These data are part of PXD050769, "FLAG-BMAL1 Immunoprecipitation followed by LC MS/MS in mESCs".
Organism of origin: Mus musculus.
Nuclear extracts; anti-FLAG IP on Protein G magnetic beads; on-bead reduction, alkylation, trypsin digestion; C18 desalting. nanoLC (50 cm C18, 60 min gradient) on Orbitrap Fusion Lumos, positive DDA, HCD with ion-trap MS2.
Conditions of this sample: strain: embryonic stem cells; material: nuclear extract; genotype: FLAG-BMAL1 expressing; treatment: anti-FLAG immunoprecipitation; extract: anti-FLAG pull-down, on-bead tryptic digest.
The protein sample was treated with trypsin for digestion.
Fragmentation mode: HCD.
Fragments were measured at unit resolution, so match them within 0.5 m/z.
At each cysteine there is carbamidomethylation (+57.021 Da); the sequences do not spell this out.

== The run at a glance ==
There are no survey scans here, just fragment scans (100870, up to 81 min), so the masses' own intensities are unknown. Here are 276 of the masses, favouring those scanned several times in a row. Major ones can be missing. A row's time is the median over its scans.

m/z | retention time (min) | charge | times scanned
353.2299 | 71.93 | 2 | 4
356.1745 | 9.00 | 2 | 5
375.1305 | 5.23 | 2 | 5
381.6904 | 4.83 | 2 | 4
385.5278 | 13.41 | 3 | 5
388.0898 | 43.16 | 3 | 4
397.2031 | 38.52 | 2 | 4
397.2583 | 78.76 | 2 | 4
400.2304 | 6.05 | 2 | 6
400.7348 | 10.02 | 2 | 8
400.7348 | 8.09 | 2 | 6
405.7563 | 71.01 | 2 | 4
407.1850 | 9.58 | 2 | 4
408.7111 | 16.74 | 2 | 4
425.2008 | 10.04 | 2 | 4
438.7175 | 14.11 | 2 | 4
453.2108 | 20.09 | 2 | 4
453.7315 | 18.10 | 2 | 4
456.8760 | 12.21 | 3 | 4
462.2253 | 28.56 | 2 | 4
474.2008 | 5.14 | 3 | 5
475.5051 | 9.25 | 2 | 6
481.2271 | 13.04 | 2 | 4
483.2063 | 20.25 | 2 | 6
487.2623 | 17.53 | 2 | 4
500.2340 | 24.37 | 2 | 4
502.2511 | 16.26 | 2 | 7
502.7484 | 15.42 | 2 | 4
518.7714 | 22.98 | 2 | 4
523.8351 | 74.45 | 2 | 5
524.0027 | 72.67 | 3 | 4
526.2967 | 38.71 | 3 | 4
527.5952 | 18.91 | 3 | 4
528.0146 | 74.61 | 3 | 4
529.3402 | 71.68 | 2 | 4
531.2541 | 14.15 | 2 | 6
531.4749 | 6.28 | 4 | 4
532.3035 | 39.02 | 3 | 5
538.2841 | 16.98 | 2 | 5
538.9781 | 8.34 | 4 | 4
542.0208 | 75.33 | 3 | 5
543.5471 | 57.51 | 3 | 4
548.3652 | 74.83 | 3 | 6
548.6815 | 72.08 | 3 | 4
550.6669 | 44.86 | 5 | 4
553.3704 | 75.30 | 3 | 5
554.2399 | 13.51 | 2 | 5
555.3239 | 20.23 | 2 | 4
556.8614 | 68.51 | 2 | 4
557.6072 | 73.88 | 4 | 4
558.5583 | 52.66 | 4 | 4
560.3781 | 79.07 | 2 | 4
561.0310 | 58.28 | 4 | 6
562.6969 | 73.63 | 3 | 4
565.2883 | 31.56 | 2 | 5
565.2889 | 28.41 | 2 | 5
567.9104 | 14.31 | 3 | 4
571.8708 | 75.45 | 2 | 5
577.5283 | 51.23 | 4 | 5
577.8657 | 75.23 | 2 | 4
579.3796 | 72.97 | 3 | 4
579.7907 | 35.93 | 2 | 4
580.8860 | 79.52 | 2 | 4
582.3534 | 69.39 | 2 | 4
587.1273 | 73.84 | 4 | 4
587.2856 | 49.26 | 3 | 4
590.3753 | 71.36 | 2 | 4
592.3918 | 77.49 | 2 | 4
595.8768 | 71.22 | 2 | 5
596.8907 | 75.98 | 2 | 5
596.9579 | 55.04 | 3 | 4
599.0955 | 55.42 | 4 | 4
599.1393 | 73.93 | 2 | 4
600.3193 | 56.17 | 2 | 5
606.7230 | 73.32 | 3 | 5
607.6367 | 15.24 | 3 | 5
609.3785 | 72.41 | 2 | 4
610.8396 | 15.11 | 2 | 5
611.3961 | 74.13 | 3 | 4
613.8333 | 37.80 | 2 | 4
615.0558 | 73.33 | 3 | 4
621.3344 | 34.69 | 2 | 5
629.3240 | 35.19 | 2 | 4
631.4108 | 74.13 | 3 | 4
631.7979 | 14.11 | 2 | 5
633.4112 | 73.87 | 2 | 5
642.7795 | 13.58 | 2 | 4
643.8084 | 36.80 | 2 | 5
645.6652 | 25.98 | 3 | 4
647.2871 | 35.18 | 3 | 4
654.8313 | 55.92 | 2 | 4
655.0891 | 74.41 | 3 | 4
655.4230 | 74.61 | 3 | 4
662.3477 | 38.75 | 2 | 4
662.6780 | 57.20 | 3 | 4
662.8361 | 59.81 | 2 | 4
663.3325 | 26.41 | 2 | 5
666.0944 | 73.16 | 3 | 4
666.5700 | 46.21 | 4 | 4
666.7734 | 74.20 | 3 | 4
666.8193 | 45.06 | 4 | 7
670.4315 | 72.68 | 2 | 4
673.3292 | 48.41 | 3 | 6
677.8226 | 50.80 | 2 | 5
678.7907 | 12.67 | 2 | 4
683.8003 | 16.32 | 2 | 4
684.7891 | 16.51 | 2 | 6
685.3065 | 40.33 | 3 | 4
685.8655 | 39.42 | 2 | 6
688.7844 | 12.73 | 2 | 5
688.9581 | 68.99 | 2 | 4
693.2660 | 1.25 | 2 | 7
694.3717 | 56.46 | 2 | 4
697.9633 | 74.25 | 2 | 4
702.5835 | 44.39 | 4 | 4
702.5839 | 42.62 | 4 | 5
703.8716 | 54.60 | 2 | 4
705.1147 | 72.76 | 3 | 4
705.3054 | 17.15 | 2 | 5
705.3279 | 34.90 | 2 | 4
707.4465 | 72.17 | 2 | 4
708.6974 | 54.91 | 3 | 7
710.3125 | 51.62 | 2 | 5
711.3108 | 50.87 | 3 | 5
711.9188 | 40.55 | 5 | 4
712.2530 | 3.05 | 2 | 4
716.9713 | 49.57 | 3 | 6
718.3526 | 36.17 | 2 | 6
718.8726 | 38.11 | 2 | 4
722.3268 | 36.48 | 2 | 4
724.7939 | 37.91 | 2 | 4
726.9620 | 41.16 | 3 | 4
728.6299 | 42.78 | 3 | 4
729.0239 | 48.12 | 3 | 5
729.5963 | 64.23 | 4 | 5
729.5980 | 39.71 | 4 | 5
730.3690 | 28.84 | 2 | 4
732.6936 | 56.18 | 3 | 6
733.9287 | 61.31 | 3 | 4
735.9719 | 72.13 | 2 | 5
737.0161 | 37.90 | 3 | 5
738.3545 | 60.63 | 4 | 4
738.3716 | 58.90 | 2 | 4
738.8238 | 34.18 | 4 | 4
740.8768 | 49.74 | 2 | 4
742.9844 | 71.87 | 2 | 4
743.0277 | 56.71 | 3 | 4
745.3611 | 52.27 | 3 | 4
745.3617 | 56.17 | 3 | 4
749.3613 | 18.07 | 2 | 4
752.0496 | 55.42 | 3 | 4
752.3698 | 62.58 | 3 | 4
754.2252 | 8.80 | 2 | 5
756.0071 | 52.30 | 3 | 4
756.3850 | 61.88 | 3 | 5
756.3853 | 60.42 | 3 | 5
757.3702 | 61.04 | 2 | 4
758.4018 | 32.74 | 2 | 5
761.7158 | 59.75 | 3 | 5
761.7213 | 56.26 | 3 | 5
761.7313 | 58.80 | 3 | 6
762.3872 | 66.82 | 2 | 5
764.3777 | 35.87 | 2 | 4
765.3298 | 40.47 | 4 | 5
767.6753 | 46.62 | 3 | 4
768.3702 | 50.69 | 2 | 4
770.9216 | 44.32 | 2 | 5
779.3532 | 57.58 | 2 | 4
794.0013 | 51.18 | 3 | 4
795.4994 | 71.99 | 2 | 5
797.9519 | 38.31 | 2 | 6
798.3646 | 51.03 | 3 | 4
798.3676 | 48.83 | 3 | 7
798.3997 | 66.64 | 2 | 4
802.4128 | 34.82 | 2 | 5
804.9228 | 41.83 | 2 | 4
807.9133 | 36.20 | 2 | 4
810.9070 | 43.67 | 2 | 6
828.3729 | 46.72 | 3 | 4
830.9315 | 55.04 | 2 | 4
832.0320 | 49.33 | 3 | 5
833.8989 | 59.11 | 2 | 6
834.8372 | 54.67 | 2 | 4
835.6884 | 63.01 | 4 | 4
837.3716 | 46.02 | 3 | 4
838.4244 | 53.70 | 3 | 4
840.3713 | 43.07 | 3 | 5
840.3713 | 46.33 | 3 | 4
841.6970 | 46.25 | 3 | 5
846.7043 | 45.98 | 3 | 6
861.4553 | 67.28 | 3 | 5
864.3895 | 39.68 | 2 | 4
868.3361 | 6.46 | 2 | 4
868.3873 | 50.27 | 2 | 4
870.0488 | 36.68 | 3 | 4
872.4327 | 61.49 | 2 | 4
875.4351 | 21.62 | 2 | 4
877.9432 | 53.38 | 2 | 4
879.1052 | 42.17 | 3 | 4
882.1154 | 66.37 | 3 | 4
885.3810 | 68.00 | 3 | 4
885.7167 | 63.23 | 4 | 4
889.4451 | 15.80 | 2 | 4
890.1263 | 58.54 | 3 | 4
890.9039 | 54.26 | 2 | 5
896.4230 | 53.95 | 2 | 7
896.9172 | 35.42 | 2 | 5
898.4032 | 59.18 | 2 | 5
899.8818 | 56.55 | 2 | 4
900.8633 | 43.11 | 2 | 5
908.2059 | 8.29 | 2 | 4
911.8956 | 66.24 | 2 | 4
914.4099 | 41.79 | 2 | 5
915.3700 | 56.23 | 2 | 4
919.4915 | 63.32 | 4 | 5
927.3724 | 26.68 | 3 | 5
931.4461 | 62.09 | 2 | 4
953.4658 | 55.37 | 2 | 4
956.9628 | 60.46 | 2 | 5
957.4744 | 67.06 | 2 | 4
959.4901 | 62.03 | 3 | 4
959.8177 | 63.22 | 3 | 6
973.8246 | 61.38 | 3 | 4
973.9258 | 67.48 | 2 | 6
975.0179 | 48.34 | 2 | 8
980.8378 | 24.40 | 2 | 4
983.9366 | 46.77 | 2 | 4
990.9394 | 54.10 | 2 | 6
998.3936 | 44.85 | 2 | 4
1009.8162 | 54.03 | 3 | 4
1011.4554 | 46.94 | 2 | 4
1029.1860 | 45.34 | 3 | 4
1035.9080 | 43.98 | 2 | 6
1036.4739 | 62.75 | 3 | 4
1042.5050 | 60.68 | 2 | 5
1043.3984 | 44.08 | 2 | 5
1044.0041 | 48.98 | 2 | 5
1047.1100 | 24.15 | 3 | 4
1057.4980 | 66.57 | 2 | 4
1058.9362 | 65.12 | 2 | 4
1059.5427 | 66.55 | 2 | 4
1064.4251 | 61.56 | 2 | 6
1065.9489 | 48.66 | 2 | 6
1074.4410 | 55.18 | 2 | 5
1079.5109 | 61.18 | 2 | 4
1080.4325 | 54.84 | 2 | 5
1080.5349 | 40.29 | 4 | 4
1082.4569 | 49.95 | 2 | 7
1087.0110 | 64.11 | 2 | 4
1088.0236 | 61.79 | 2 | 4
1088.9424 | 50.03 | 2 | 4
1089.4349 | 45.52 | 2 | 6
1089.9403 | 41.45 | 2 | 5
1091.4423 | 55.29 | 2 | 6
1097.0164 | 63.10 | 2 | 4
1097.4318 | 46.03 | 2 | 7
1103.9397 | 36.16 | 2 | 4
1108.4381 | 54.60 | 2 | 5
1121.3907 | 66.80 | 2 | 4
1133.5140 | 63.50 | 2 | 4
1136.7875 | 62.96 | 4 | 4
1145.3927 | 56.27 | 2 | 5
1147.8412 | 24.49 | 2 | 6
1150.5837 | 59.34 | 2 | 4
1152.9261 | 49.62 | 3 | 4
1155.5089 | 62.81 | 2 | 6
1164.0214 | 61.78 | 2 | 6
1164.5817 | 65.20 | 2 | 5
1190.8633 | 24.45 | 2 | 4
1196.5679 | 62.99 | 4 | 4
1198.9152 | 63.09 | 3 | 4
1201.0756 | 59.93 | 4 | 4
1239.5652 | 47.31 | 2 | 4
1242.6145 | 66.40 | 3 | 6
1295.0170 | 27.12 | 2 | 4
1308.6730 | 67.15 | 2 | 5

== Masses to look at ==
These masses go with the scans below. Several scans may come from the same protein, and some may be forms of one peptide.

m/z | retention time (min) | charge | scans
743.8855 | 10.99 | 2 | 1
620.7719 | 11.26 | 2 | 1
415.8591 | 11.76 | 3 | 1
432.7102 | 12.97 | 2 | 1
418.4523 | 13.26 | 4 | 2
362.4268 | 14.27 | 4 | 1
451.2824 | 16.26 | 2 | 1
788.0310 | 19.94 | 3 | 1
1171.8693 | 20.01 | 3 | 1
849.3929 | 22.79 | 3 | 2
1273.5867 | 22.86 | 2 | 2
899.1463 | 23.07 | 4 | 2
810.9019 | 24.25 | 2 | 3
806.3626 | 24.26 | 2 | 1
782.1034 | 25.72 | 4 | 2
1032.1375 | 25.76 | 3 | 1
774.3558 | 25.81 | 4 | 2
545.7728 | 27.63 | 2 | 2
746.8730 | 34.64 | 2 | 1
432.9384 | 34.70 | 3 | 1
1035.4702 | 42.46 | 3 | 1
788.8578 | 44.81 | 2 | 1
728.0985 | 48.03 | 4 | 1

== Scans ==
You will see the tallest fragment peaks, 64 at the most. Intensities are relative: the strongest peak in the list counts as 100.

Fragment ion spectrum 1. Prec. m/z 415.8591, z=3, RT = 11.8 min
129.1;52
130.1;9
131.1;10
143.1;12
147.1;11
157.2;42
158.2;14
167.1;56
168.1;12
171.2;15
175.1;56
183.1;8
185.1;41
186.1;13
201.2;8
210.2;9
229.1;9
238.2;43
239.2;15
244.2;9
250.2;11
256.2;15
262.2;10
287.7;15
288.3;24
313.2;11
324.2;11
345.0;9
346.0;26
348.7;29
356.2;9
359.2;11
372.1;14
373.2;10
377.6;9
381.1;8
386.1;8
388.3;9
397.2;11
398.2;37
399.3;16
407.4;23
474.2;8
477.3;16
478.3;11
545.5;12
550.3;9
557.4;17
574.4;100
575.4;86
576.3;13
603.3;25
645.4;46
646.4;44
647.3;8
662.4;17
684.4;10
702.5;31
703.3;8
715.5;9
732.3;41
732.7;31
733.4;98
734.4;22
Match: KQ[Deamidated]GGSPDEPDSK
How sure: 30%
Close rivals: none
Protein: A-kinase anchor protein 8-like (Akap8l, Q9R0L7), if the peptide is right
Labelled peaks: 147.1 -> y1; 175.1 -> y3²⁺; 372.1 -> b4; 129.1 -> y1-H2O; 550.3 -> b11²⁺ or y11-H2O²⁺

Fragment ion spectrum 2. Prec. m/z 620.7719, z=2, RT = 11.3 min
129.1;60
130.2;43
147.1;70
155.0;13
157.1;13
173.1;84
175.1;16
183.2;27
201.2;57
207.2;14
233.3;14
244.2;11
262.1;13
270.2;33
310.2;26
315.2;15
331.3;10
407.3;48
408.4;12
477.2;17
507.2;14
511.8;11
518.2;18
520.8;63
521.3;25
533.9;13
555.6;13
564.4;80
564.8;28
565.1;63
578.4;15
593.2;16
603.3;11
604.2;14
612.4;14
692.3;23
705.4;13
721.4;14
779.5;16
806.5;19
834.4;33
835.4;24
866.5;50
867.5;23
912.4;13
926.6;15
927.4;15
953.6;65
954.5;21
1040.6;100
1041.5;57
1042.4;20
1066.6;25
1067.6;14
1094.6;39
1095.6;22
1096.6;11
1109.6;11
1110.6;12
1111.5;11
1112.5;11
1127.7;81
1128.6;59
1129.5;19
Match: no peptide assigned

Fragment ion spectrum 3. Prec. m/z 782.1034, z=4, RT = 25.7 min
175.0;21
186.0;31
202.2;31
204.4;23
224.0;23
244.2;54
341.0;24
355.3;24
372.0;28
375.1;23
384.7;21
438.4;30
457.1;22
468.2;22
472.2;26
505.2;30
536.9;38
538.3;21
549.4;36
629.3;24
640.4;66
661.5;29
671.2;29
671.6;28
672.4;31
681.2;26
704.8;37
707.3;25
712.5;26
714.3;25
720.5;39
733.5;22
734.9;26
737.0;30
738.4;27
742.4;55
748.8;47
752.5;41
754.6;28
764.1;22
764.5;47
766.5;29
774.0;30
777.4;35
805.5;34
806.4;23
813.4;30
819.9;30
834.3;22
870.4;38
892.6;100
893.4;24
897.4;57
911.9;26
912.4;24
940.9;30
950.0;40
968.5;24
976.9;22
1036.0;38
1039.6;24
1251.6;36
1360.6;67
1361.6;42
Match: DSRPSQAAGDNQGDEAKEQ[Deamidated]TFSGGTSQDIK
How sure: 60%
Close rivals: DSRPSQAAGDN[Deamidated]QGDEAKEQTFSGGTSQDIK [10%]; DSRPSQAAGDNQGDEAKEQTFSGGTSQ[Deamidated]DIK [10%]
The doubt is over which residue is modified.
Protein: Thyroid hormone receptor-associated protein 3 (Thrap3, Q569Z6), if the peptide is right
Labelled peaks under the best match: 805.5 -> y8; 892.6 -> y9; 1039.6 -> y10; 764.1 -> y14²⁺; 950.0 -> y18²⁺; 671.2 -> b6; 742.4 -> b7; 372.0 -> b7²⁺; 813.4 -> b8; 870.4 -> b9; 968.5 -> b10-NH3; 175.0 -> a2; 375.1 -> y3 or y7²⁺; 806.4 -> y8 13C; 893.4 -> y9 13C

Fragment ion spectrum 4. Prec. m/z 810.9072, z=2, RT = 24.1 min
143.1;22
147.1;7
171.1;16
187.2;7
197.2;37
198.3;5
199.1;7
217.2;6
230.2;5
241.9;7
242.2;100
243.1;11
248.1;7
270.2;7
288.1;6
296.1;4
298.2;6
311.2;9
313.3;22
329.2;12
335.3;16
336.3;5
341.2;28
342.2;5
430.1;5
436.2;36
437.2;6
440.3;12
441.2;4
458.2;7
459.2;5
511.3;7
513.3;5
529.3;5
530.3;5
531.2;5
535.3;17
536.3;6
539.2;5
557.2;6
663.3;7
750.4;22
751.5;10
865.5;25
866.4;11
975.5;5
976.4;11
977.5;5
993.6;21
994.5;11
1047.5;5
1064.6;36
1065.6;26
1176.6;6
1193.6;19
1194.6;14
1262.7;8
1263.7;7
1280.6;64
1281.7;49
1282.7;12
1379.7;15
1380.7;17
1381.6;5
Match: AAVVSEAQDSQVTSTK
How sure: 99%
Close rivals: none
Protein: Uncharacterized protein C19orf47 homolog (Q8R3Y5)
Labelled peaks: 147.1 -> y1; 248.1 -> y2; 335.3 -> y3; 436.2 -> y4; 535.3 -> y5; 663.3 -> y6; 750.4 -> y7; 865.5 -> y8; 993.6 -> y9; 1064.6 -> y10; 1193.6 -> y11; 1280.6 -> y12; 1379.7 -> y13; 143.1 -> b2; 242.2 -> b3; 341.2 -> b4; 557.2 -> b6; 230.2 -> y2-H2O; 975.5 -> y9-H2O; 976.4 -> y9-NH3; 1047.5 -> y10-NH3; 1176.6 -> y11-NH3; 1262.7 -> y12-H2O; 539.2 -> b6-H2O; 313.3 -> a4; 529.3 -> a6; 437.2 -> y4 13C; 536.3 -> y5 13C; 751.5 -> y7 13C; 866.4 -> y8 13C; 977.5 -> y9-NH3 13C; 994.5 -> y9 13C; 1065.6 -> y10 13C; 1194.6 -> y11 13C; 1281.7 -> y12 13C

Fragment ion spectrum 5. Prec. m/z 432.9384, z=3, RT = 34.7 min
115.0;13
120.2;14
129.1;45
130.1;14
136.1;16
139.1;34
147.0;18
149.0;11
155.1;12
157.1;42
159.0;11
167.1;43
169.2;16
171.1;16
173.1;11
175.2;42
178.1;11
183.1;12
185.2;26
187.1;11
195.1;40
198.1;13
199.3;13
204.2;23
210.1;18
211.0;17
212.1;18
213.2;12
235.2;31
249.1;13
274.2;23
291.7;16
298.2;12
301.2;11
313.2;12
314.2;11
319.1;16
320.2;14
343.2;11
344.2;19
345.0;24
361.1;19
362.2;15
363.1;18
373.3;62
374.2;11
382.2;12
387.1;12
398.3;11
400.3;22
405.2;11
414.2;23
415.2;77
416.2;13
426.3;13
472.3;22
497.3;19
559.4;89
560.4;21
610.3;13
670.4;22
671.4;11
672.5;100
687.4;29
Match: ALKSPLQSVVVR
How sure: 99%
Close rivals: none
Protein: Thyroid hormone receptor-associated protein 3 (Thrap3, Q569Z6)
Labelled peaks: 175.2 -> y1; 274.2 -> y2; 373.3 -> y3; 472.3 -> y4; 559.4 -> y5; 687.4 -> y6; 344.2 -> y6²⁺; 185.2 -> b2; 313.2 -> b3; 400.3 -> b4; 497.3 -> b5; 610.3 -> b6; 167.1 -> b2-H2O; 382.2 -> b4-H2O; 374.2 -> y3 13C; 560.4 -> y5 13C

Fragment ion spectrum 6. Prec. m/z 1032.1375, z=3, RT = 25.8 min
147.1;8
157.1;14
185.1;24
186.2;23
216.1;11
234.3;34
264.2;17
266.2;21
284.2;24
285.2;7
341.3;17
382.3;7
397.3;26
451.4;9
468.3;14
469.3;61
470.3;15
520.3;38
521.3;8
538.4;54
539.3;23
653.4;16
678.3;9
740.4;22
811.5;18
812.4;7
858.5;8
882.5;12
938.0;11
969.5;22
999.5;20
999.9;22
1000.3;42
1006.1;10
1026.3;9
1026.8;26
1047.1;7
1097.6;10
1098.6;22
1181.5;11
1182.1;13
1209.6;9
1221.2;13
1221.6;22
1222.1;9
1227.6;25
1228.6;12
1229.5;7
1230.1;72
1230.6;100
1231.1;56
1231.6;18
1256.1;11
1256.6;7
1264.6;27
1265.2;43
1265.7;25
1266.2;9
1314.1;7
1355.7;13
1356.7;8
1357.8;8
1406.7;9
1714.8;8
Match: SPVGKS[Phospho]PPATGSAYGSSQKEESAASGGAAYSK
How sure: 95%
Close rivals: none
Protein: Thyroid hormone receptor-associated protein 3 (Thrap3, Q569Z6)
Labelled peaks: 147.1 -> y1; 234.3 -> y2; 397.3 -> y3; 468.3 -> y4; 653.4 -> y7; 740.4 -> y8; 811.5 -> y9; 882.5 -> y10; 969.5 -> y11; 1098.6 -> y12; 1227.6 -> y13; 1355.7 -> y14; 678.3 -> y14²⁺; 1714.8 -> y18; 1047.1 -> y22²⁺; 1097.6 -> y23²⁺; 1181.5 -> y25²⁺; 1230.1 -> y26²⁺; 938.0 -> y29³⁺; 185.1 -> b2; 284.2 -> b3; 341.3 -> b4; 469.3 -> b5; 216.1 -> y2-H2O; 1209.6 -> y13-H2O; 1221.2 -> y26-H2O²⁺; 1264.6 -> y27-H3PO4²⁺; 266.2 -> b3-H2O; 538.4 -> b6-H3PO4; 1265.2 -> b28-H3PO4²⁺; 157.1 -> a2; 451.4 -> b5-H2O or b9²⁺; 999.9 -> precursor-H3PO4³⁺; 1026.3 -> precursor-H2O³⁺; 470.3 -> b5 13C; 1228.6 -> y13 13C; 1356.7 -> y14 13C

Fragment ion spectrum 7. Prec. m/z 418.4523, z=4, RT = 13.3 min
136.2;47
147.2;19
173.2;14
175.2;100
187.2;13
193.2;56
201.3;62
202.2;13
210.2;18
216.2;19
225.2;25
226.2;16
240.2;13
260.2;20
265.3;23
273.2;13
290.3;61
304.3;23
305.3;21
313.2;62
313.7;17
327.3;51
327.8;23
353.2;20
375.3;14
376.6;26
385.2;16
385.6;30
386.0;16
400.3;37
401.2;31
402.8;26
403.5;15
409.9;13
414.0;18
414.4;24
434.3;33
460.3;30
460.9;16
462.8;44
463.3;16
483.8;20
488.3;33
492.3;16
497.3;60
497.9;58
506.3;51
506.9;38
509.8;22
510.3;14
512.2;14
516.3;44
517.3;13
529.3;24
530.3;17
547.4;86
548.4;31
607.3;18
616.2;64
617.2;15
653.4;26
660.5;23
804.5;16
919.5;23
Match: HSQYHVDGSLEKDR
How sure: 99%
Close rivals: none
Protein: Serine/threonine-protein phosphatase PGAM5, mitochondrial (Pgam5, Q8BX10)
Labelled peaks: 175.2 -> y1; 290.3 -> y2; 547.4 -> y4; 660.5 -> y5; 804.5 -> y7; 402.8 -> y7²⁺; 919.5 -> y8; 460.3 -> y8²⁺; 509.8 -> y9²⁺; 225.2 -> b2; 353.2 -> b3; 516.3 -> b4; 653.4 -> b5; 327.3 -> b5²⁺; 434.3 -> b7²⁺; 462.8 -> b8²⁺; 506.3 -> b9²⁺; 273.2 -> y2-NH3; 529.3 -> y4-H2O; 414.0 -> precursor-H2O⁴⁺; 136.2 -> imm. Y; 517.3 -> b4 13C; 548.4 -> y4 13C

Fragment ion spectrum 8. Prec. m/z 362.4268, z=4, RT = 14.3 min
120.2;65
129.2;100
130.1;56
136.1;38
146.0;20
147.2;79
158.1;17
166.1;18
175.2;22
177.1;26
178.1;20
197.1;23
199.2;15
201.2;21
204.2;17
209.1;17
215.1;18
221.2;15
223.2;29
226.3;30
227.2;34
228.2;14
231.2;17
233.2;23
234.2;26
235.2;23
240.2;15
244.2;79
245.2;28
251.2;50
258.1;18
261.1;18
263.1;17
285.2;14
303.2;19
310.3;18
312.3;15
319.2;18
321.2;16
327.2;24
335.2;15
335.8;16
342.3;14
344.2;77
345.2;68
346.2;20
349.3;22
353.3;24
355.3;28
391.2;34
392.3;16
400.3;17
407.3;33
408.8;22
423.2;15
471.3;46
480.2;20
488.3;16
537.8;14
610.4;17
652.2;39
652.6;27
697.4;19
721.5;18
Match: GRKEPEFDDEPK
How sure: 99%
Close rivals: none
Protein: Thyroid hormone receptor-associated protein 3 (Thrap3, Q569Z6)
Labelled peaks: 147.2 -> y1; 244.2 -> y2; 488.3 -> y4; 342.3 -> b3; 471.3 -> b4; 697.4 -> b6; 349.3 -> b6²⁺; 537.8 -> b9²⁺; 129.2 -> y1-H2O; 226.3 -> y2-H2O; 355.3 -> y3-H2O; 197.1 -> b2-NH3; 120.2 -> imm. F

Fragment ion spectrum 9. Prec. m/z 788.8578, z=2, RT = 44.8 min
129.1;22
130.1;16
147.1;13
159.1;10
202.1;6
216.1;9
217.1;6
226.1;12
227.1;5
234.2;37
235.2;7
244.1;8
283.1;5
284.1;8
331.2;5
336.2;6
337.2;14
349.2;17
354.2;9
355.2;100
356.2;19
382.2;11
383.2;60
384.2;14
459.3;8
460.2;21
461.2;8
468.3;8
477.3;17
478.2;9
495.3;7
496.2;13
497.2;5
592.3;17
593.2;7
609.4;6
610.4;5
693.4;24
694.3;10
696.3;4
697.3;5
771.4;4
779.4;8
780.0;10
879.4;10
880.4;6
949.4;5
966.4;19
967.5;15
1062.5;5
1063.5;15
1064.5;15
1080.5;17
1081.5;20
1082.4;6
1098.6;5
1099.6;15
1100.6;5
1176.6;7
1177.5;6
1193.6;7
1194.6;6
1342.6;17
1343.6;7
Match: not identified

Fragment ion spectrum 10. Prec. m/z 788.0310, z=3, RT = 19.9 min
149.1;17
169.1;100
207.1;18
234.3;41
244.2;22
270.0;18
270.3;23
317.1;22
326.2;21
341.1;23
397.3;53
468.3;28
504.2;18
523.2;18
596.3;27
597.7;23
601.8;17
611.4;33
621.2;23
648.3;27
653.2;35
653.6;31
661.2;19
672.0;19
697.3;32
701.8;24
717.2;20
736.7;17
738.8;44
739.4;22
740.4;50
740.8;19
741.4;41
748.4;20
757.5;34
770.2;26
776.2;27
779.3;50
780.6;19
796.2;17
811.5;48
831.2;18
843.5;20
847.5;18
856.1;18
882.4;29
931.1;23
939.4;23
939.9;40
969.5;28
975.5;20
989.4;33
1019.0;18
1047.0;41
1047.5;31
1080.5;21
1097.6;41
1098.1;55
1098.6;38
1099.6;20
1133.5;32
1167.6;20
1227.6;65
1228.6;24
Compared with scan 6, this peptide measures about 732.32 Da lighter. Shared peaks include that scan's y7, y8, y9, y10, y11, y13, y22²⁺ and y23²⁺.
Match: PATGSAYGSSQKEESAASGGAAYSK
How sure: 99%
Close rivals: none
Protein: Thyroid hormone receptor-associated protein 3 (Thrap3, Q569Z6)
Labelled peaks: 234.3 -> y2; 397.3 -> y3; 468.3 -> y4; 596.3 -> y6; 653.2 -> y7; 740.4 -> y8; 811.5 -> y9; 882.4 -> y10; 969.5 -> y11; 1227.6 -> y13; 939.9 -> y19²⁺; 1019.0 -> y21²⁺; 1047.0 -> y22²⁺; 1097.6 -> y23²⁺; 169.1 -> b2; 648.3 -> b7; 697.3 -> b14²⁺; 740.8 -> b15²⁺; 1080.5 -> y12-H2O; 270.3 -> y5²⁺ or b3; 1228.6 -> y13 13C

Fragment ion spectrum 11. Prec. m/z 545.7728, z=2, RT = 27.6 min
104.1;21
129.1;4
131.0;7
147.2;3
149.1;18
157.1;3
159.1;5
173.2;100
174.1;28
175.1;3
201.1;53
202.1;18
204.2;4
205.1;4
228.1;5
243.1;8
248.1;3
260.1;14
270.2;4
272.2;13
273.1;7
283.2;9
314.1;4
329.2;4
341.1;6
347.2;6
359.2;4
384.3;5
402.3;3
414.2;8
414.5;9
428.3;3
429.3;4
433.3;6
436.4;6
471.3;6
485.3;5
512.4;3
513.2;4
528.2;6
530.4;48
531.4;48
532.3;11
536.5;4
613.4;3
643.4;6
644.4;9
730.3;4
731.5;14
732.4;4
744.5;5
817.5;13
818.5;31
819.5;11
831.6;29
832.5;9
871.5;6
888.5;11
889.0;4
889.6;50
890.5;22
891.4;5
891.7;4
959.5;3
Match: MQSMQAPLGK
How sure: 90%
Close rivals: none
Protein: PR domain zinc finger protein 2 (Prdm2, A2A7B5)
Labelled peaks: 147.2 -> y1; 204.2 -> y2; 414.5 -> y4; 485.3 -> y5; 613.4 -> y6; 744.5 -> y7; 831.6 -> y8; 959.5 -> y9; 260.1 -> b2; 347.2 -> b3; 129.1 -> y1-H2O; 243.1 -> b2-NH3; 329.2 -> b3-H2O; 832.5 -> y8 13C

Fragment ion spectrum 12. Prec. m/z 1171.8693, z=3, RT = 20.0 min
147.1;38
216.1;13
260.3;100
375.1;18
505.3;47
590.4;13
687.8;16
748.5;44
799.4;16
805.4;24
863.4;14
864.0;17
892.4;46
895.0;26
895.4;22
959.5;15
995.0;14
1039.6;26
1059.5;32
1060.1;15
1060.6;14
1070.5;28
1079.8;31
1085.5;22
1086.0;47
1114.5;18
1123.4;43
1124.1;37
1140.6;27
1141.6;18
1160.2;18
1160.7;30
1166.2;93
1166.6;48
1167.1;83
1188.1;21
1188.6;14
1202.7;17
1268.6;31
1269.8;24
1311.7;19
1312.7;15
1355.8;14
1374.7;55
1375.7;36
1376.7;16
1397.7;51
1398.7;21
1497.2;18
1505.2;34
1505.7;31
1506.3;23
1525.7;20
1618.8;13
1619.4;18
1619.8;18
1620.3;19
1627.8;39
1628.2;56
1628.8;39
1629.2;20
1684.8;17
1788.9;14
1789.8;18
Match: SSSKDSRPSQAAGDNQGDEAKEQTFSGGTSQDIK
How sure: 99%
Close rivals: none
Protein: Thyroid hormone receptor-associated protein 3 (Thrap3, Q569Z6)
Labelled peaks: 147.1 -> y1; 260.3 -> y2; 590.4 -> y5; 748.5 -> y7; 805.4 -> y8; 892.4 -> y9; 1039.6 -> y10; 1140.6 -> y11; 1268.6 -> y12; 1397.7 -> y13; 1525.7 -> y14; 863.4 -> y16²⁺; 1070.5 -> y20²⁺; 1505.2 -> y29²⁺; 505.3 -> b5; 1202.7 -> b12; 1374.7 -> b14; 687.8 -> b14²⁺; 1788.9 -> b18; 895.0 -> b18²⁺; 959.5 -> b19²⁺; 995.0 -> b20²⁺; 1311.7 -> b25²⁺; 1627.8 -> b32²⁺; 1086.0 -> b32³⁺; 1497.2 -> b30-H2O²⁺; 1114.5 -> b11-NH3 or b22-H2O²⁺; 1123.4 -> b22²⁺ or b33³⁺; 1166.2 -> precursor-H2O³⁺; 1141.6 -> y11 13C; 1269.8 -> y12 13C; 1375.7 -> b14 13C; 1398.7 -> y13 13C; 1789.8 -> b18 13C

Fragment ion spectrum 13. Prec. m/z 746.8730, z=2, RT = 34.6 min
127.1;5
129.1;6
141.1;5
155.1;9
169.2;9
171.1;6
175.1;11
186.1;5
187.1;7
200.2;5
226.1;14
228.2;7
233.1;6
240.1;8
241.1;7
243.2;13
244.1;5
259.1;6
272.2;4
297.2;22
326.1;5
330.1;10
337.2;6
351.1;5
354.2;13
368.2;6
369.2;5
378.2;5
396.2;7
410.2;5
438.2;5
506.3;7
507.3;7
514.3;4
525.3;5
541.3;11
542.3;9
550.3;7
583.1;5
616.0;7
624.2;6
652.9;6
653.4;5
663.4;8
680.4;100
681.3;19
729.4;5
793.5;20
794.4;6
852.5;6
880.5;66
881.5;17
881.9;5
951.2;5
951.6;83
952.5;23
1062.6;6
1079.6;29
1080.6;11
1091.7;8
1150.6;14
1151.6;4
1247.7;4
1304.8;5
Match: STGPAQASLPSSSFR
How sure: 99%
Close rivals: none
Protein: PR domain zinc finger protein 2 (Prdm2, A2A7B5)
Labelled peaks: 175.1 -> y1; 680.4 -> y6; 793.5 -> y7; 880.5 -> y8; 951.6 -> y9; 1079.6 -> y10; 1150.6 -> y11; 1247.7 -> y12; 1304.8 -> y13; 652.9 -> y13²⁺; 542.3 -> b6; 663.4 -> y6-NH3; 1062.6 -> y10-NH3; 171.1 -> b2-H2O; 228.2 -> b3-H2O; 396.2 -> b5-H2O; 525.3 -> b6-NH3; 514.3 -> a6; 681.3 -> y6 13C; 794.4 -> y7 13C; 881.5 -> y8 13C; 952.5 -> y9 13C; 1080.6 -> y10 13C; 1151.6 -> y11 13C

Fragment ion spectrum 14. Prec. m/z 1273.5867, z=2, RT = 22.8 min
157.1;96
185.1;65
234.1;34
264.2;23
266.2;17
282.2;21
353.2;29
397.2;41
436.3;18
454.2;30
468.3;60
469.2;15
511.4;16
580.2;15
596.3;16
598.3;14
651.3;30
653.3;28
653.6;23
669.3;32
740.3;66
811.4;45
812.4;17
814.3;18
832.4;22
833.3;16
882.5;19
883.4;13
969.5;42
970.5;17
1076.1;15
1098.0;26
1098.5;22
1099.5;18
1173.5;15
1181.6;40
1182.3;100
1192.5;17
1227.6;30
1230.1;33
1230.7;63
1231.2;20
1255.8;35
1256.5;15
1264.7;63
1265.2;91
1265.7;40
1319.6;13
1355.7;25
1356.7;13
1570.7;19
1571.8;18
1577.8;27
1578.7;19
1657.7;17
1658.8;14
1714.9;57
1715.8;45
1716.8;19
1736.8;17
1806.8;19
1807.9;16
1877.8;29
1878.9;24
Relative to scan 10, the neutral mass is about 184.09 Da heavier. The peaks in common include scan 10's y4, y6, y7, y8, y9, y10, y11 and y13. Shifted by that mass: that scan's b2 to 353.2 (b4 here), b7 to 832.4 (b9 here).
Match: SPPATGSAYGSSQKEESAASGGAAYSK
How sure: 99%
Close rivals: none
Protein: Thyroid hormone receptor-associated protein 3 (Thrap3, Q569Z6)
Labelled peaks: 234.1 -> y2; 397.2 -> y3; 468.3 -> y4; 596.3 -> y6; 653.3 -> y7; 740.3 -> y8; 811.4 -> y9; 882.5 -> y10; 969.5 -> y11; 1098.5 -> y12; 1227.6 -> y13; 1355.7 -> y14; 1570.7 -> y16; 1657.7 -> y17; 1714.9 -> y18; 1877.8 -> y19; 1181.6 -> y25²⁺; 1230.1 -> y26²⁺; 185.1 -> b2; 282.2 -> b3; 353.2 -> b4; 454.2 -> b5; 511.4 -> b6; 598.3 -> b7; 669.3 -> b8; 832.4 -> b9; 1319.6 -> b14; 1577.8 -> b16; 1806.8 -> b19; 264.2 -> b3-H2O; 436.3 -> b5-H2O; 580.2 -> b7-H2O; 651.3 -> b8-H2O; 814.3 -> b9-H2O; 1173.5 -> b13-H2O; 157.1 -> a2; 1264.7 -> precursor-H2O²⁺; 469.2 -> y4 13C; 812.4 -> y9 13C; 883.4 -> y10 13C; 970.5 -> y11 13C; 1099.5 -> y12 13C; 1356.7 -> y14 13C; 1571.8 -> y16 13C; 1578.7 -> b16 13C; 1658.8 -> y17 13C; 1715.8 -> y18 13C; 1807.9 -> b19 13C; 1878.9 -> y19 13C

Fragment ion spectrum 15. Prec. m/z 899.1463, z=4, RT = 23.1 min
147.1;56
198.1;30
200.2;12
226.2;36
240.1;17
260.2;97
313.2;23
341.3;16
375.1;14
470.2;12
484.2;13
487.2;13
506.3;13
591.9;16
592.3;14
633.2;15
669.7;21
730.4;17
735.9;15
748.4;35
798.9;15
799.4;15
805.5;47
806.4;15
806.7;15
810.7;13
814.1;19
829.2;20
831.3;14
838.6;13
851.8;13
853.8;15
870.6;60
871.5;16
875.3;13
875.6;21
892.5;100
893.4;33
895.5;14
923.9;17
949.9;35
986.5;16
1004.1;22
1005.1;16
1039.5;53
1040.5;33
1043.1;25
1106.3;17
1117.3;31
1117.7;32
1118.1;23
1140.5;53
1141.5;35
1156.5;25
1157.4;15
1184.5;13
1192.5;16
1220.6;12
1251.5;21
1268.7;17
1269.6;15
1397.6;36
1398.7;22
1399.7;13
Match: S[Phospho]SSKDSRPSQAAGDNQGDEAKEQTFSGGTSQDIK
How sure: 25%
Close rivals: SSSKDSRPS[Phospho]QAAGDNQGDEAKEQTFSGGTSQDIK [15%]; SS[Phospho]SKDSRPSQAAGDNQGDEAKEQTFSGGTSQDIK [15%]; SSS[Phospho]KDSRPSQAAGDNQGDEAKEQTFSGGTSQDIK [15%]
The doubt is over which residue is modified.
Protein: Thyroid hormone receptor-associated protein 3 (Thrap3, Q569Z6), if the peptide is right
Labelled peaks under the best match: 147.1 -> y1; 260.2 -> y2; 375.1 -> y3; 748.4 -> y7; 805.5 -> y8; 892.5 -> y9; 1039.5 -> y10; 1268.7 -> y12; 1397.6 -> y13; 798.9 -> y15²⁺; 1156.5 -> y22²⁺; 1192.5 -> y23²⁺; 1004.1 -> y29³⁺; 470.2 -> b4; 487.2 -> b5-H3PO4; 1184.5 -> b12-H3PO4; 735.9 -> b15-H3PO4²⁺; 1117.3 -> b33-H3PO4³⁺; 730.4 -> y7-H2O or b7-H3PO4; 1140.5 -> y11 or b10; 806.4 -> y8 13C; 893.4 -> y9 13C; 1040.5 -> y10 13C; 1269.6 -> y12 13C; 1398.7 -> y13 13C

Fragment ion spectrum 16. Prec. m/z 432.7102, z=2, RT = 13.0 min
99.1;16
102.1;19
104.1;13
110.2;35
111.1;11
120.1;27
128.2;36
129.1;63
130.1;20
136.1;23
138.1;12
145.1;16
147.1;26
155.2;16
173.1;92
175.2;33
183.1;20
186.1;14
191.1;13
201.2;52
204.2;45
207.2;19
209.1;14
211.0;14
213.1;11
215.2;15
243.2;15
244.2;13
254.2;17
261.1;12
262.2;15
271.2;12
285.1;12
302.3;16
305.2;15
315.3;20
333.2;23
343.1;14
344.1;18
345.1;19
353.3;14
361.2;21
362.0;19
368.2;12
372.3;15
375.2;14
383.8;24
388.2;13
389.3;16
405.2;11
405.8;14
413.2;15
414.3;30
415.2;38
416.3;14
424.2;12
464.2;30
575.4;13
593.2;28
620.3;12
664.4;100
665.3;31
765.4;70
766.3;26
Match: VTAEMEGK
How sure: 99%
Close rivals: none
Protein: Uncharacterized protein C19orf47 homolog (Q8R3Y5)
Labelled peaks: 147.1 -> y1; 204.2 -> y2; 333.2 -> y3; 464.2 -> y4; 593.2 -> y5; 664.4 -> y6; 765.4 -> y7; 201.2 -> b2; 129.1 -> y1-H2O; 186.1 -> y2-H2O; 183.1 -> b2-H2O; 254.2 -> b3-H2O; 173.1 -> a2; 104.1 -> imm. M; 665.3 -> y6 13C; 766.3 -> y7 13C

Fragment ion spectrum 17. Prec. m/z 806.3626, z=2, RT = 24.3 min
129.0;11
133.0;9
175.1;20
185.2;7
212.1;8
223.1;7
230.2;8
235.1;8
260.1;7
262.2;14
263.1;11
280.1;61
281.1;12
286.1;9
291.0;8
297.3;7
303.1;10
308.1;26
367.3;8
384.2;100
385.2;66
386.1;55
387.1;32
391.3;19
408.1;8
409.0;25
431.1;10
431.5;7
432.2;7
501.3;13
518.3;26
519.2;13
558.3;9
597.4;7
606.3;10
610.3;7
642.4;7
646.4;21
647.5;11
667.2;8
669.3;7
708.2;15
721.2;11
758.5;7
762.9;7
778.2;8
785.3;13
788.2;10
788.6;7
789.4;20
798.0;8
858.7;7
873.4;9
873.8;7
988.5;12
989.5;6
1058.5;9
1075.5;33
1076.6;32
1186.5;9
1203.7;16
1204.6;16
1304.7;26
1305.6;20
Match: CFTQSDNLQSQQR
How sure: 99%
Close rivals: none
Protein: Zinc finger protein 600 (Zfp600, A2A7V0)
Labelled peaks: 175.1 -> y1; 303.1 -> y2; 431.1 -> y3; 518.3 -> y4; 646.4 -> y5; 873.4 -> y7; 988.5 -> y8; 1075.5 -> y9; 1203.7 -> y10; 1304.7 -> y11; 308.1 -> b2; 409.0 -> b3; 286.1 -> y2-NH3; 501.3 -> y4-NH3; 1058.5 -> y9-NH3; 1186.5 -> y10-NH3; 391.3 -> b3-H2O; 606.3 -> b5-H2O; 721.2 -> b6-H2O; 133.0 -> a1; 280.1 -> a2; 647.5 -> y5 13C; 989.5 -> y8 13C; 1305.6 -> y11 13C

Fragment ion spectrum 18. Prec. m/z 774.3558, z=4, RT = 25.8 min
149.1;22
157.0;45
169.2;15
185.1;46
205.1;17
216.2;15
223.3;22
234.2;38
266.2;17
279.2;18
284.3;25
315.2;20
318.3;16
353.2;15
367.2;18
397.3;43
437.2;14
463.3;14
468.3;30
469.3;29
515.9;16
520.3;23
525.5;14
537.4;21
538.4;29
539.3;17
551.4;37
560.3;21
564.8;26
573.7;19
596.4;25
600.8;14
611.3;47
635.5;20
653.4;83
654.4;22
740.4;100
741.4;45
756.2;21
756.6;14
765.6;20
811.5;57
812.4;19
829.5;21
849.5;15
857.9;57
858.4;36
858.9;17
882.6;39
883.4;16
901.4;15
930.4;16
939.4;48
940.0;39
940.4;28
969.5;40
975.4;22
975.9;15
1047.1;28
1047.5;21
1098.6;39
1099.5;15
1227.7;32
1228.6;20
Same neutral mass as scan 6, in a different charge state and at about the same time. The peaks in common include that scan's y7, y8, y9, y10, y11, y12, y13 and y22²⁺.
Match: SPVGKS[Phospho]PPATGSAYGSSQKEESAASGGAAYSK
How sure: 95%
Close rivals: none
Protein: Thyroid hormone receptor-associated protein 3 (Thrap3, Q569Z6)
Labelled peaks: 234.2 -> y2; 397.3 -> y3; 468.3 -> y4; 539.3 -> y5; 596.4 -> y6; 653.4 -> y7; 740.4 -> y8; 811.5 -> y9; 882.6 -> y10; 969.5 -> y11; 1098.6 -> y12; 1227.7 -> y13; 829.5 -> y17²⁺; 857.9 -> y18²⁺; 939.4 -> y19²⁺; 975.4 -> y20²⁺; 1047.1 -> y22²⁺; 185.1 -> b2; 284.3 -> b3; 901.4 -> b9; 216.2 -> y2-H2O; 266.2 -> b3-H2O; 538.4 -> b6-H3PO4; 157.0 -> a2; 367.2 -> b7²⁺ or b8-H3PO4²⁺; 654.4 -> y7 13C; 741.4 -> y8 13C; 812.4 -> y9 13C; 1099.5 -> y12 13C; 1228.6 -> y13 13C

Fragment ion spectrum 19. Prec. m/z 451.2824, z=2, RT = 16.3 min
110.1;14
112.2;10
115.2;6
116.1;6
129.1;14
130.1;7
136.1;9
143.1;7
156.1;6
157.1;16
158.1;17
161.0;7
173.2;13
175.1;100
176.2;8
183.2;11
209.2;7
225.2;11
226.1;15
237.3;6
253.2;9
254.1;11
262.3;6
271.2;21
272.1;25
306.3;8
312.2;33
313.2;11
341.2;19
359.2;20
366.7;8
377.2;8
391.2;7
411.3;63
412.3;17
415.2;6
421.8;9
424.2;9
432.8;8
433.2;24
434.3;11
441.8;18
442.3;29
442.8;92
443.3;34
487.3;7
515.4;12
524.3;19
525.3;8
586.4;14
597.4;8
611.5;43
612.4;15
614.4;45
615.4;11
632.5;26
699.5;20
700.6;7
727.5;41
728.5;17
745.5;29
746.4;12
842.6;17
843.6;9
Match: RLASSVLR
How sure: 95%
Close rivals: none
Protein: Large ribosomal subunit protein eL19 (Rpl19, P84099)
Labelled peaks: 175.1 -> y1; 632.5 -> y6; 745.5 -> y7; 341.2 -> b3; 515.4 -> b5; 614.4 -> b6; 727.5 -> b7; 157.1 -> y1-H2O; 158.1 -> y1-NH3; 271.2 -> y2-NH3; 253.2 -> b2-NH3; 597.4 -> b6-NH3; 129.1 -> a1; 487.3 -> a5; 586.4 -> a6; 699.5 -> a7; 442.3 -> precursor-H2O²⁺; 746.4 -> y7 13C

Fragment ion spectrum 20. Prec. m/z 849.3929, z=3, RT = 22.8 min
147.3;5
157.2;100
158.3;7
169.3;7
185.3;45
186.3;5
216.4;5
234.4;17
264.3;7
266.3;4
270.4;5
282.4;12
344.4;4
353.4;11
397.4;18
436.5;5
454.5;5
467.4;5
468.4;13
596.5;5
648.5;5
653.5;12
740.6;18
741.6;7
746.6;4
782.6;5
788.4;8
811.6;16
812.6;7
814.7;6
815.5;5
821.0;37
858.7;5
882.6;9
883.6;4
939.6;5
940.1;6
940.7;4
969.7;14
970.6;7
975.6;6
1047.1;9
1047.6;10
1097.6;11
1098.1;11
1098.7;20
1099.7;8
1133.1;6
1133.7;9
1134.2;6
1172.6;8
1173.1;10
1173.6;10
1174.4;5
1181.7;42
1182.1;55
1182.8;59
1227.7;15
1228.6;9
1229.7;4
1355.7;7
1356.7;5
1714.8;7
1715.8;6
Same neutral mass as scan 14, in a different charge state and at about the same time. Recurring here: scan 14's y9, y10, y11, y12, y13, y14, y18 and y25²⁺.
Match: SPPATGSAYGSSQKEESAASGGAAYSK
How sure: 99%
Close rivals: none
Protein: Thyroid hormone receptor-associated protein 3 (Thrap3, Q569Z6)
Labelled peaks: 147.3 -> y1; 234.4 -> y2; 397.4 -> y3; 468.4 -> y4; 270.4 -> y5²⁺; 653.5 -> y7; 740.6 -> y8; 811.6 -> y9; 882.6 -> y10; 969.7 -> y11; 1098.7 -> y12; 1227.7 -> y13; 1355.7 -> y14; 1714.8 -> y18; 939.6 -> y19²⁺; 1047.1 -> y22²⁺; 1097.6 -> y23²⁺; 1133.1 -> y24²⁺; 1181.7 -> y25²⁺; 185.3 -> b2; 282.4 -> b3; 353.4 -> b4; 454.5 -> b5; 216.4 -> y2-H2O; 1172.6 -> y25-H2O²⁺; 264.3 -> b3-H2O; 436.5 -> b5-H2O; 157.2 -> a2; 741.6 -> y8 13C; 812.6 -> y9 13C; 883.6 -> y10 13C; 970.6 -> y11 13C; 1099.7 -> y12 13C; 1228.6 -> y13 13C; 1356.7 -> y14 13C; 1715.8 -> y18 13C

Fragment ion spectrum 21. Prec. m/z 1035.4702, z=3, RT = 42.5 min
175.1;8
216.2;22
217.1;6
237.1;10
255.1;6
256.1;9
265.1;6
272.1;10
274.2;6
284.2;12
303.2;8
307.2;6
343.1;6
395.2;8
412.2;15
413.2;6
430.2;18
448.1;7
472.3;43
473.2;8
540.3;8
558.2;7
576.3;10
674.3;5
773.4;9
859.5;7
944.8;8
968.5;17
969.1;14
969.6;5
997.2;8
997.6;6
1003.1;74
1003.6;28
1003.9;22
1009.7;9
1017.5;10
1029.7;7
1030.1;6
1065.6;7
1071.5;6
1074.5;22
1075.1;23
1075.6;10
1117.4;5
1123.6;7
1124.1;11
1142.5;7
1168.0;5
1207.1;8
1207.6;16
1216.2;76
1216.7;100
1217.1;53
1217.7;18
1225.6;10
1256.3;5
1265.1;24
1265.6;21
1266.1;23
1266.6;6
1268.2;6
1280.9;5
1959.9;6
Match: GSESSKPWPDATTYGAGSASRAS[Phospho]VSDLSPR
How sure: 25%
Close rivals: GSESSKPWPDATTYGAGSAS[Phospho]RASVSDLSPR [25%]; GSESSKPWPDATTYGAGS[Phospho]ASRASVSDLSPR [20%]; GSESSKPWPDATT[Phospho]YGAGSASRASVSDLSPR [5%]
The doubt is over which residue is modified.
Protein: Thyroid hormone receptor-associated protein 3 (Thrap3, Q569Z6), if the peptide is right
Labelled peaks under the best match: 175.1 -> y1; 272.1 -> y2; 472.3 -> y4; 237.1 -> y4²⁺; 674.3 -> y6; 773.4 -> y7; 1017.5 -> y20²⁺; 1075.1 -> y21²⁺; 1123.6 -> y22²⁺; 1216.7 -> y23²⁺; 1265.1 -> y24²⁺; 274.2 -> b3; 448.1 -> b5; 576.3 -> b6; 859.5 -> b8; 1071.5 -> b10; 1142.5 -> b11; 1216.2 -> b24²⁺; 255.1 -> y2-NH3; 968.5 -> y20-H3PO4²⁺; 1168.0 -> y23-H3PO4²⁺; 1256.3 -> y24-H2O²⁺; 256.1 -> b3-H2O; 343.1 -> b4-H2O; 558.2 -> b6-H2O; 1225.6 -> b12-H2O; 1117.4 -> b23-H3PO4²⁺; 1207.1 -> b24-H2O²⁺; 1268.2 -> b26-H3PO4²⁺; 430.2 -> b8²⁺ or b5-H2O; 944.8 -> y27³⁺ or b29-H3PO4³⁺; 1003.1 -> precursor-H3PO4³⁺; 1029.7 -> precursor-H2O³⁺; 473.2 -> y4 13C

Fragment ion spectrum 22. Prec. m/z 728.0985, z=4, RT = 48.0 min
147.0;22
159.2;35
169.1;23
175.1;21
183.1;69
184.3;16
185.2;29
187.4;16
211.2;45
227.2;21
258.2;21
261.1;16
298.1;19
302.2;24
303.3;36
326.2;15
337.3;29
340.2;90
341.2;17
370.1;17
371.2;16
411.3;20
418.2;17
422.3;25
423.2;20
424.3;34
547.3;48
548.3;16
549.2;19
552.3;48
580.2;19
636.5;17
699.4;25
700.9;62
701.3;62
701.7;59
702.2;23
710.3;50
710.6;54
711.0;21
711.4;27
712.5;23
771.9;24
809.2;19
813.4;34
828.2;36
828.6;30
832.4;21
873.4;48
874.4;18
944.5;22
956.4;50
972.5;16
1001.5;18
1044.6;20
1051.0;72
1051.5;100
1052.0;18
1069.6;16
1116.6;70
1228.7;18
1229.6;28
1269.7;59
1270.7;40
Match: EGAPIEPDPPVSHWKPEAVYYEDGAR
How sure: 99%
Close rivals: none
Protein: a variant or close relative of Serine/threonine-protein phosphatase PGAM5, mitochondrial (Pgam5, Q8BX10)
Labelled peaks: 175.1 -> y1; 303.3 -> y3; 418.2 -> y4; 547.3 -> y5; 710.6 -> y6; 873.4 -> y7; 972.5 -> y8; 1269.7 -> y11; 699.4 -> y12²⁺; 636.5 -> y16³⁺; 1051.0 -> y18²⁺; 701.3 -> y18³⁺; 771.9 -> y20³⁺; 258.2 -> b3; 169.1 -> b2-H2O; 337.3 -> b4-H2O; 159.2 -> imm. W; 548.3 -> y5 13C; 874.4 -> y7 13C; 1270.7 -> y11 13C

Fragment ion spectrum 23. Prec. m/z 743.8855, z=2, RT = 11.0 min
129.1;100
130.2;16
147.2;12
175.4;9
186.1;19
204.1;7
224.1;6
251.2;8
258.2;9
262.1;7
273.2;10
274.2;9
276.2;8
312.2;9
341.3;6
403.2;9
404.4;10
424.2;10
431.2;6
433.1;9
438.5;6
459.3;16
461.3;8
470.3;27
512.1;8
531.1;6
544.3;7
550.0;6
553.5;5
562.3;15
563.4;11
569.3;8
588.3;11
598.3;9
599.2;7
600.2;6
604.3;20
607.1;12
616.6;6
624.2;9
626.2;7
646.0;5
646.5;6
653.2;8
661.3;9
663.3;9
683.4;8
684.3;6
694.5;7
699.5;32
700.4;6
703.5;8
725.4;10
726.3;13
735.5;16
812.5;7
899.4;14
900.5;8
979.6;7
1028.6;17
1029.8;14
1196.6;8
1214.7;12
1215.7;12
Match: SGKWESLHTGKEK
How sure: 99%
Close rivals: none
Protein: Thyroid hormone receptor-associated protein 3 (Thrap3, Q569Z6)
Labelled peaks: 147.2 -> y1; 276.2 -> y2; 404.4 -> y3; 461.3 -> y4; 562.3 -> y5; 699.5 -> y6; 812.5 -> y7; 899.4 -> y8; 1028.6 -> y9; 1214.7 -> y10; 273.2 -> b3; 459.3 -> b4; 588.3 -> b5; 129.1 -> y1-H2O; 258.2 -> y2-H2O; 544.3 -> y5-H2O; 341.3 -> y6-H2O²⁺; 431.2 -> a4; 900.5 -> y8 13C

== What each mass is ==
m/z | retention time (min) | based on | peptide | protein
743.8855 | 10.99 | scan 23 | SGKWESLHTGKEK | Thrap3
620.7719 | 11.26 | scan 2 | not assigned | -
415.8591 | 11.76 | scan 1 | KQ[Deamidated]GGSPDEPDSK (only a guess) | Akap8l, if the peptide is right
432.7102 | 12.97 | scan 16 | VTAEMEGK | Uncharacterized protein C19orf47 homolog (Q8R3Y5)
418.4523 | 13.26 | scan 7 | HSQYHVDGSLEKDR | Pgam5
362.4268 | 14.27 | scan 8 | GRKEPEFDDEPK | Thrap3
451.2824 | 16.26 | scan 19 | RLASSVLR | Rpl19
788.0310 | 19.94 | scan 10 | PATGSAYGSSQKEESAASGGAAYSK | Thrap3
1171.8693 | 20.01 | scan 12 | SSSKDSRPSQAAGDNQGDEAKEQTFSGGTSQDIK | Thrap3
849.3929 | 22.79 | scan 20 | SPPATGSAYGSSQKEESAASGGAAYSK | Thrap3
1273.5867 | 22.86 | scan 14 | SPPATGSAYGSSQKEESAASGGAAYSK | Thrap3
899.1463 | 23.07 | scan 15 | S[Phospho]SSKDSRPSQAAGDNQGDEAKEQTFSGGTSQDIK (only a guess) | Thrap3, if the peptide is right
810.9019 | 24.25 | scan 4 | AAVVSEAQDSQVTSTK | Uncharacterized protein C19orf47 homolog (Q8R3Y5)
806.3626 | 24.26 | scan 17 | CFTQSDNLQSQQR | Zfp600
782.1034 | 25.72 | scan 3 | DSRPSQAAGDNQGDEAKEQ[Deamidated]TFSGGTSQDIK (uncertain) | Thrap3, if the peptide is right
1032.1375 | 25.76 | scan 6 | SPVGKS[Phospho]PPATGSAYGSSQKEESAASGGAAYSK | Thrap3
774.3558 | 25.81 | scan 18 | SPVGKS[Phospho]PPATGSAYGSSQKEESAASGGAAYSK | Thrap3
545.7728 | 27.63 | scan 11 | MQSMQAPLGK | Prdm2
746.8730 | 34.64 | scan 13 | STGPAQASLPSSSFR | Prdm2
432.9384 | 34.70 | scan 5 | ALKSPLQSVVVR | Thrap3
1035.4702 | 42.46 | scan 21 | GSESSKPWPDATTYGAGSASRAS[Phospho]VSDLSPR (only a guess) | Thrap3, if the peptide is right
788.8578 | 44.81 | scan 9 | not assigned | -
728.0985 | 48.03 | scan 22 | EGAPIEPDPPVSHWKPEAVYYEDGAR | a variant or close relative of Pgam5

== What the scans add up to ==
- Scans 4 and 16: 2 peptides of Uncharacterized protein C19orf47 homolog (Q8R3Y5). These scans cover residues 192-199 and 350-365 of its 413 residues.
- Scans 5, 6, 8, 10, 12, 14, 18, 20 and 23: 7 peptides of Thyroid hormone receptor-associated protein 3 (Thrap3, Q569Z6). These scans cover residues 182-215, 250-261, 315-346, 437-448 and 466-478 of its 951 residues. Scans 3, 15 and 21 may belong here too.
- Scans 7 and 22: 2 peptides of Serine/threonine-protein phosphatase PGAM5, mitochondrial (Pgam5, Q8BX10) or of its close relatives.
- Scans 11 and 13: 2 peptides of PR domain zinc finger protein 2 (Prdm2, A2A7B5). These scans cover residues 1515-1524 and 1529-1543 of its 1709 residues.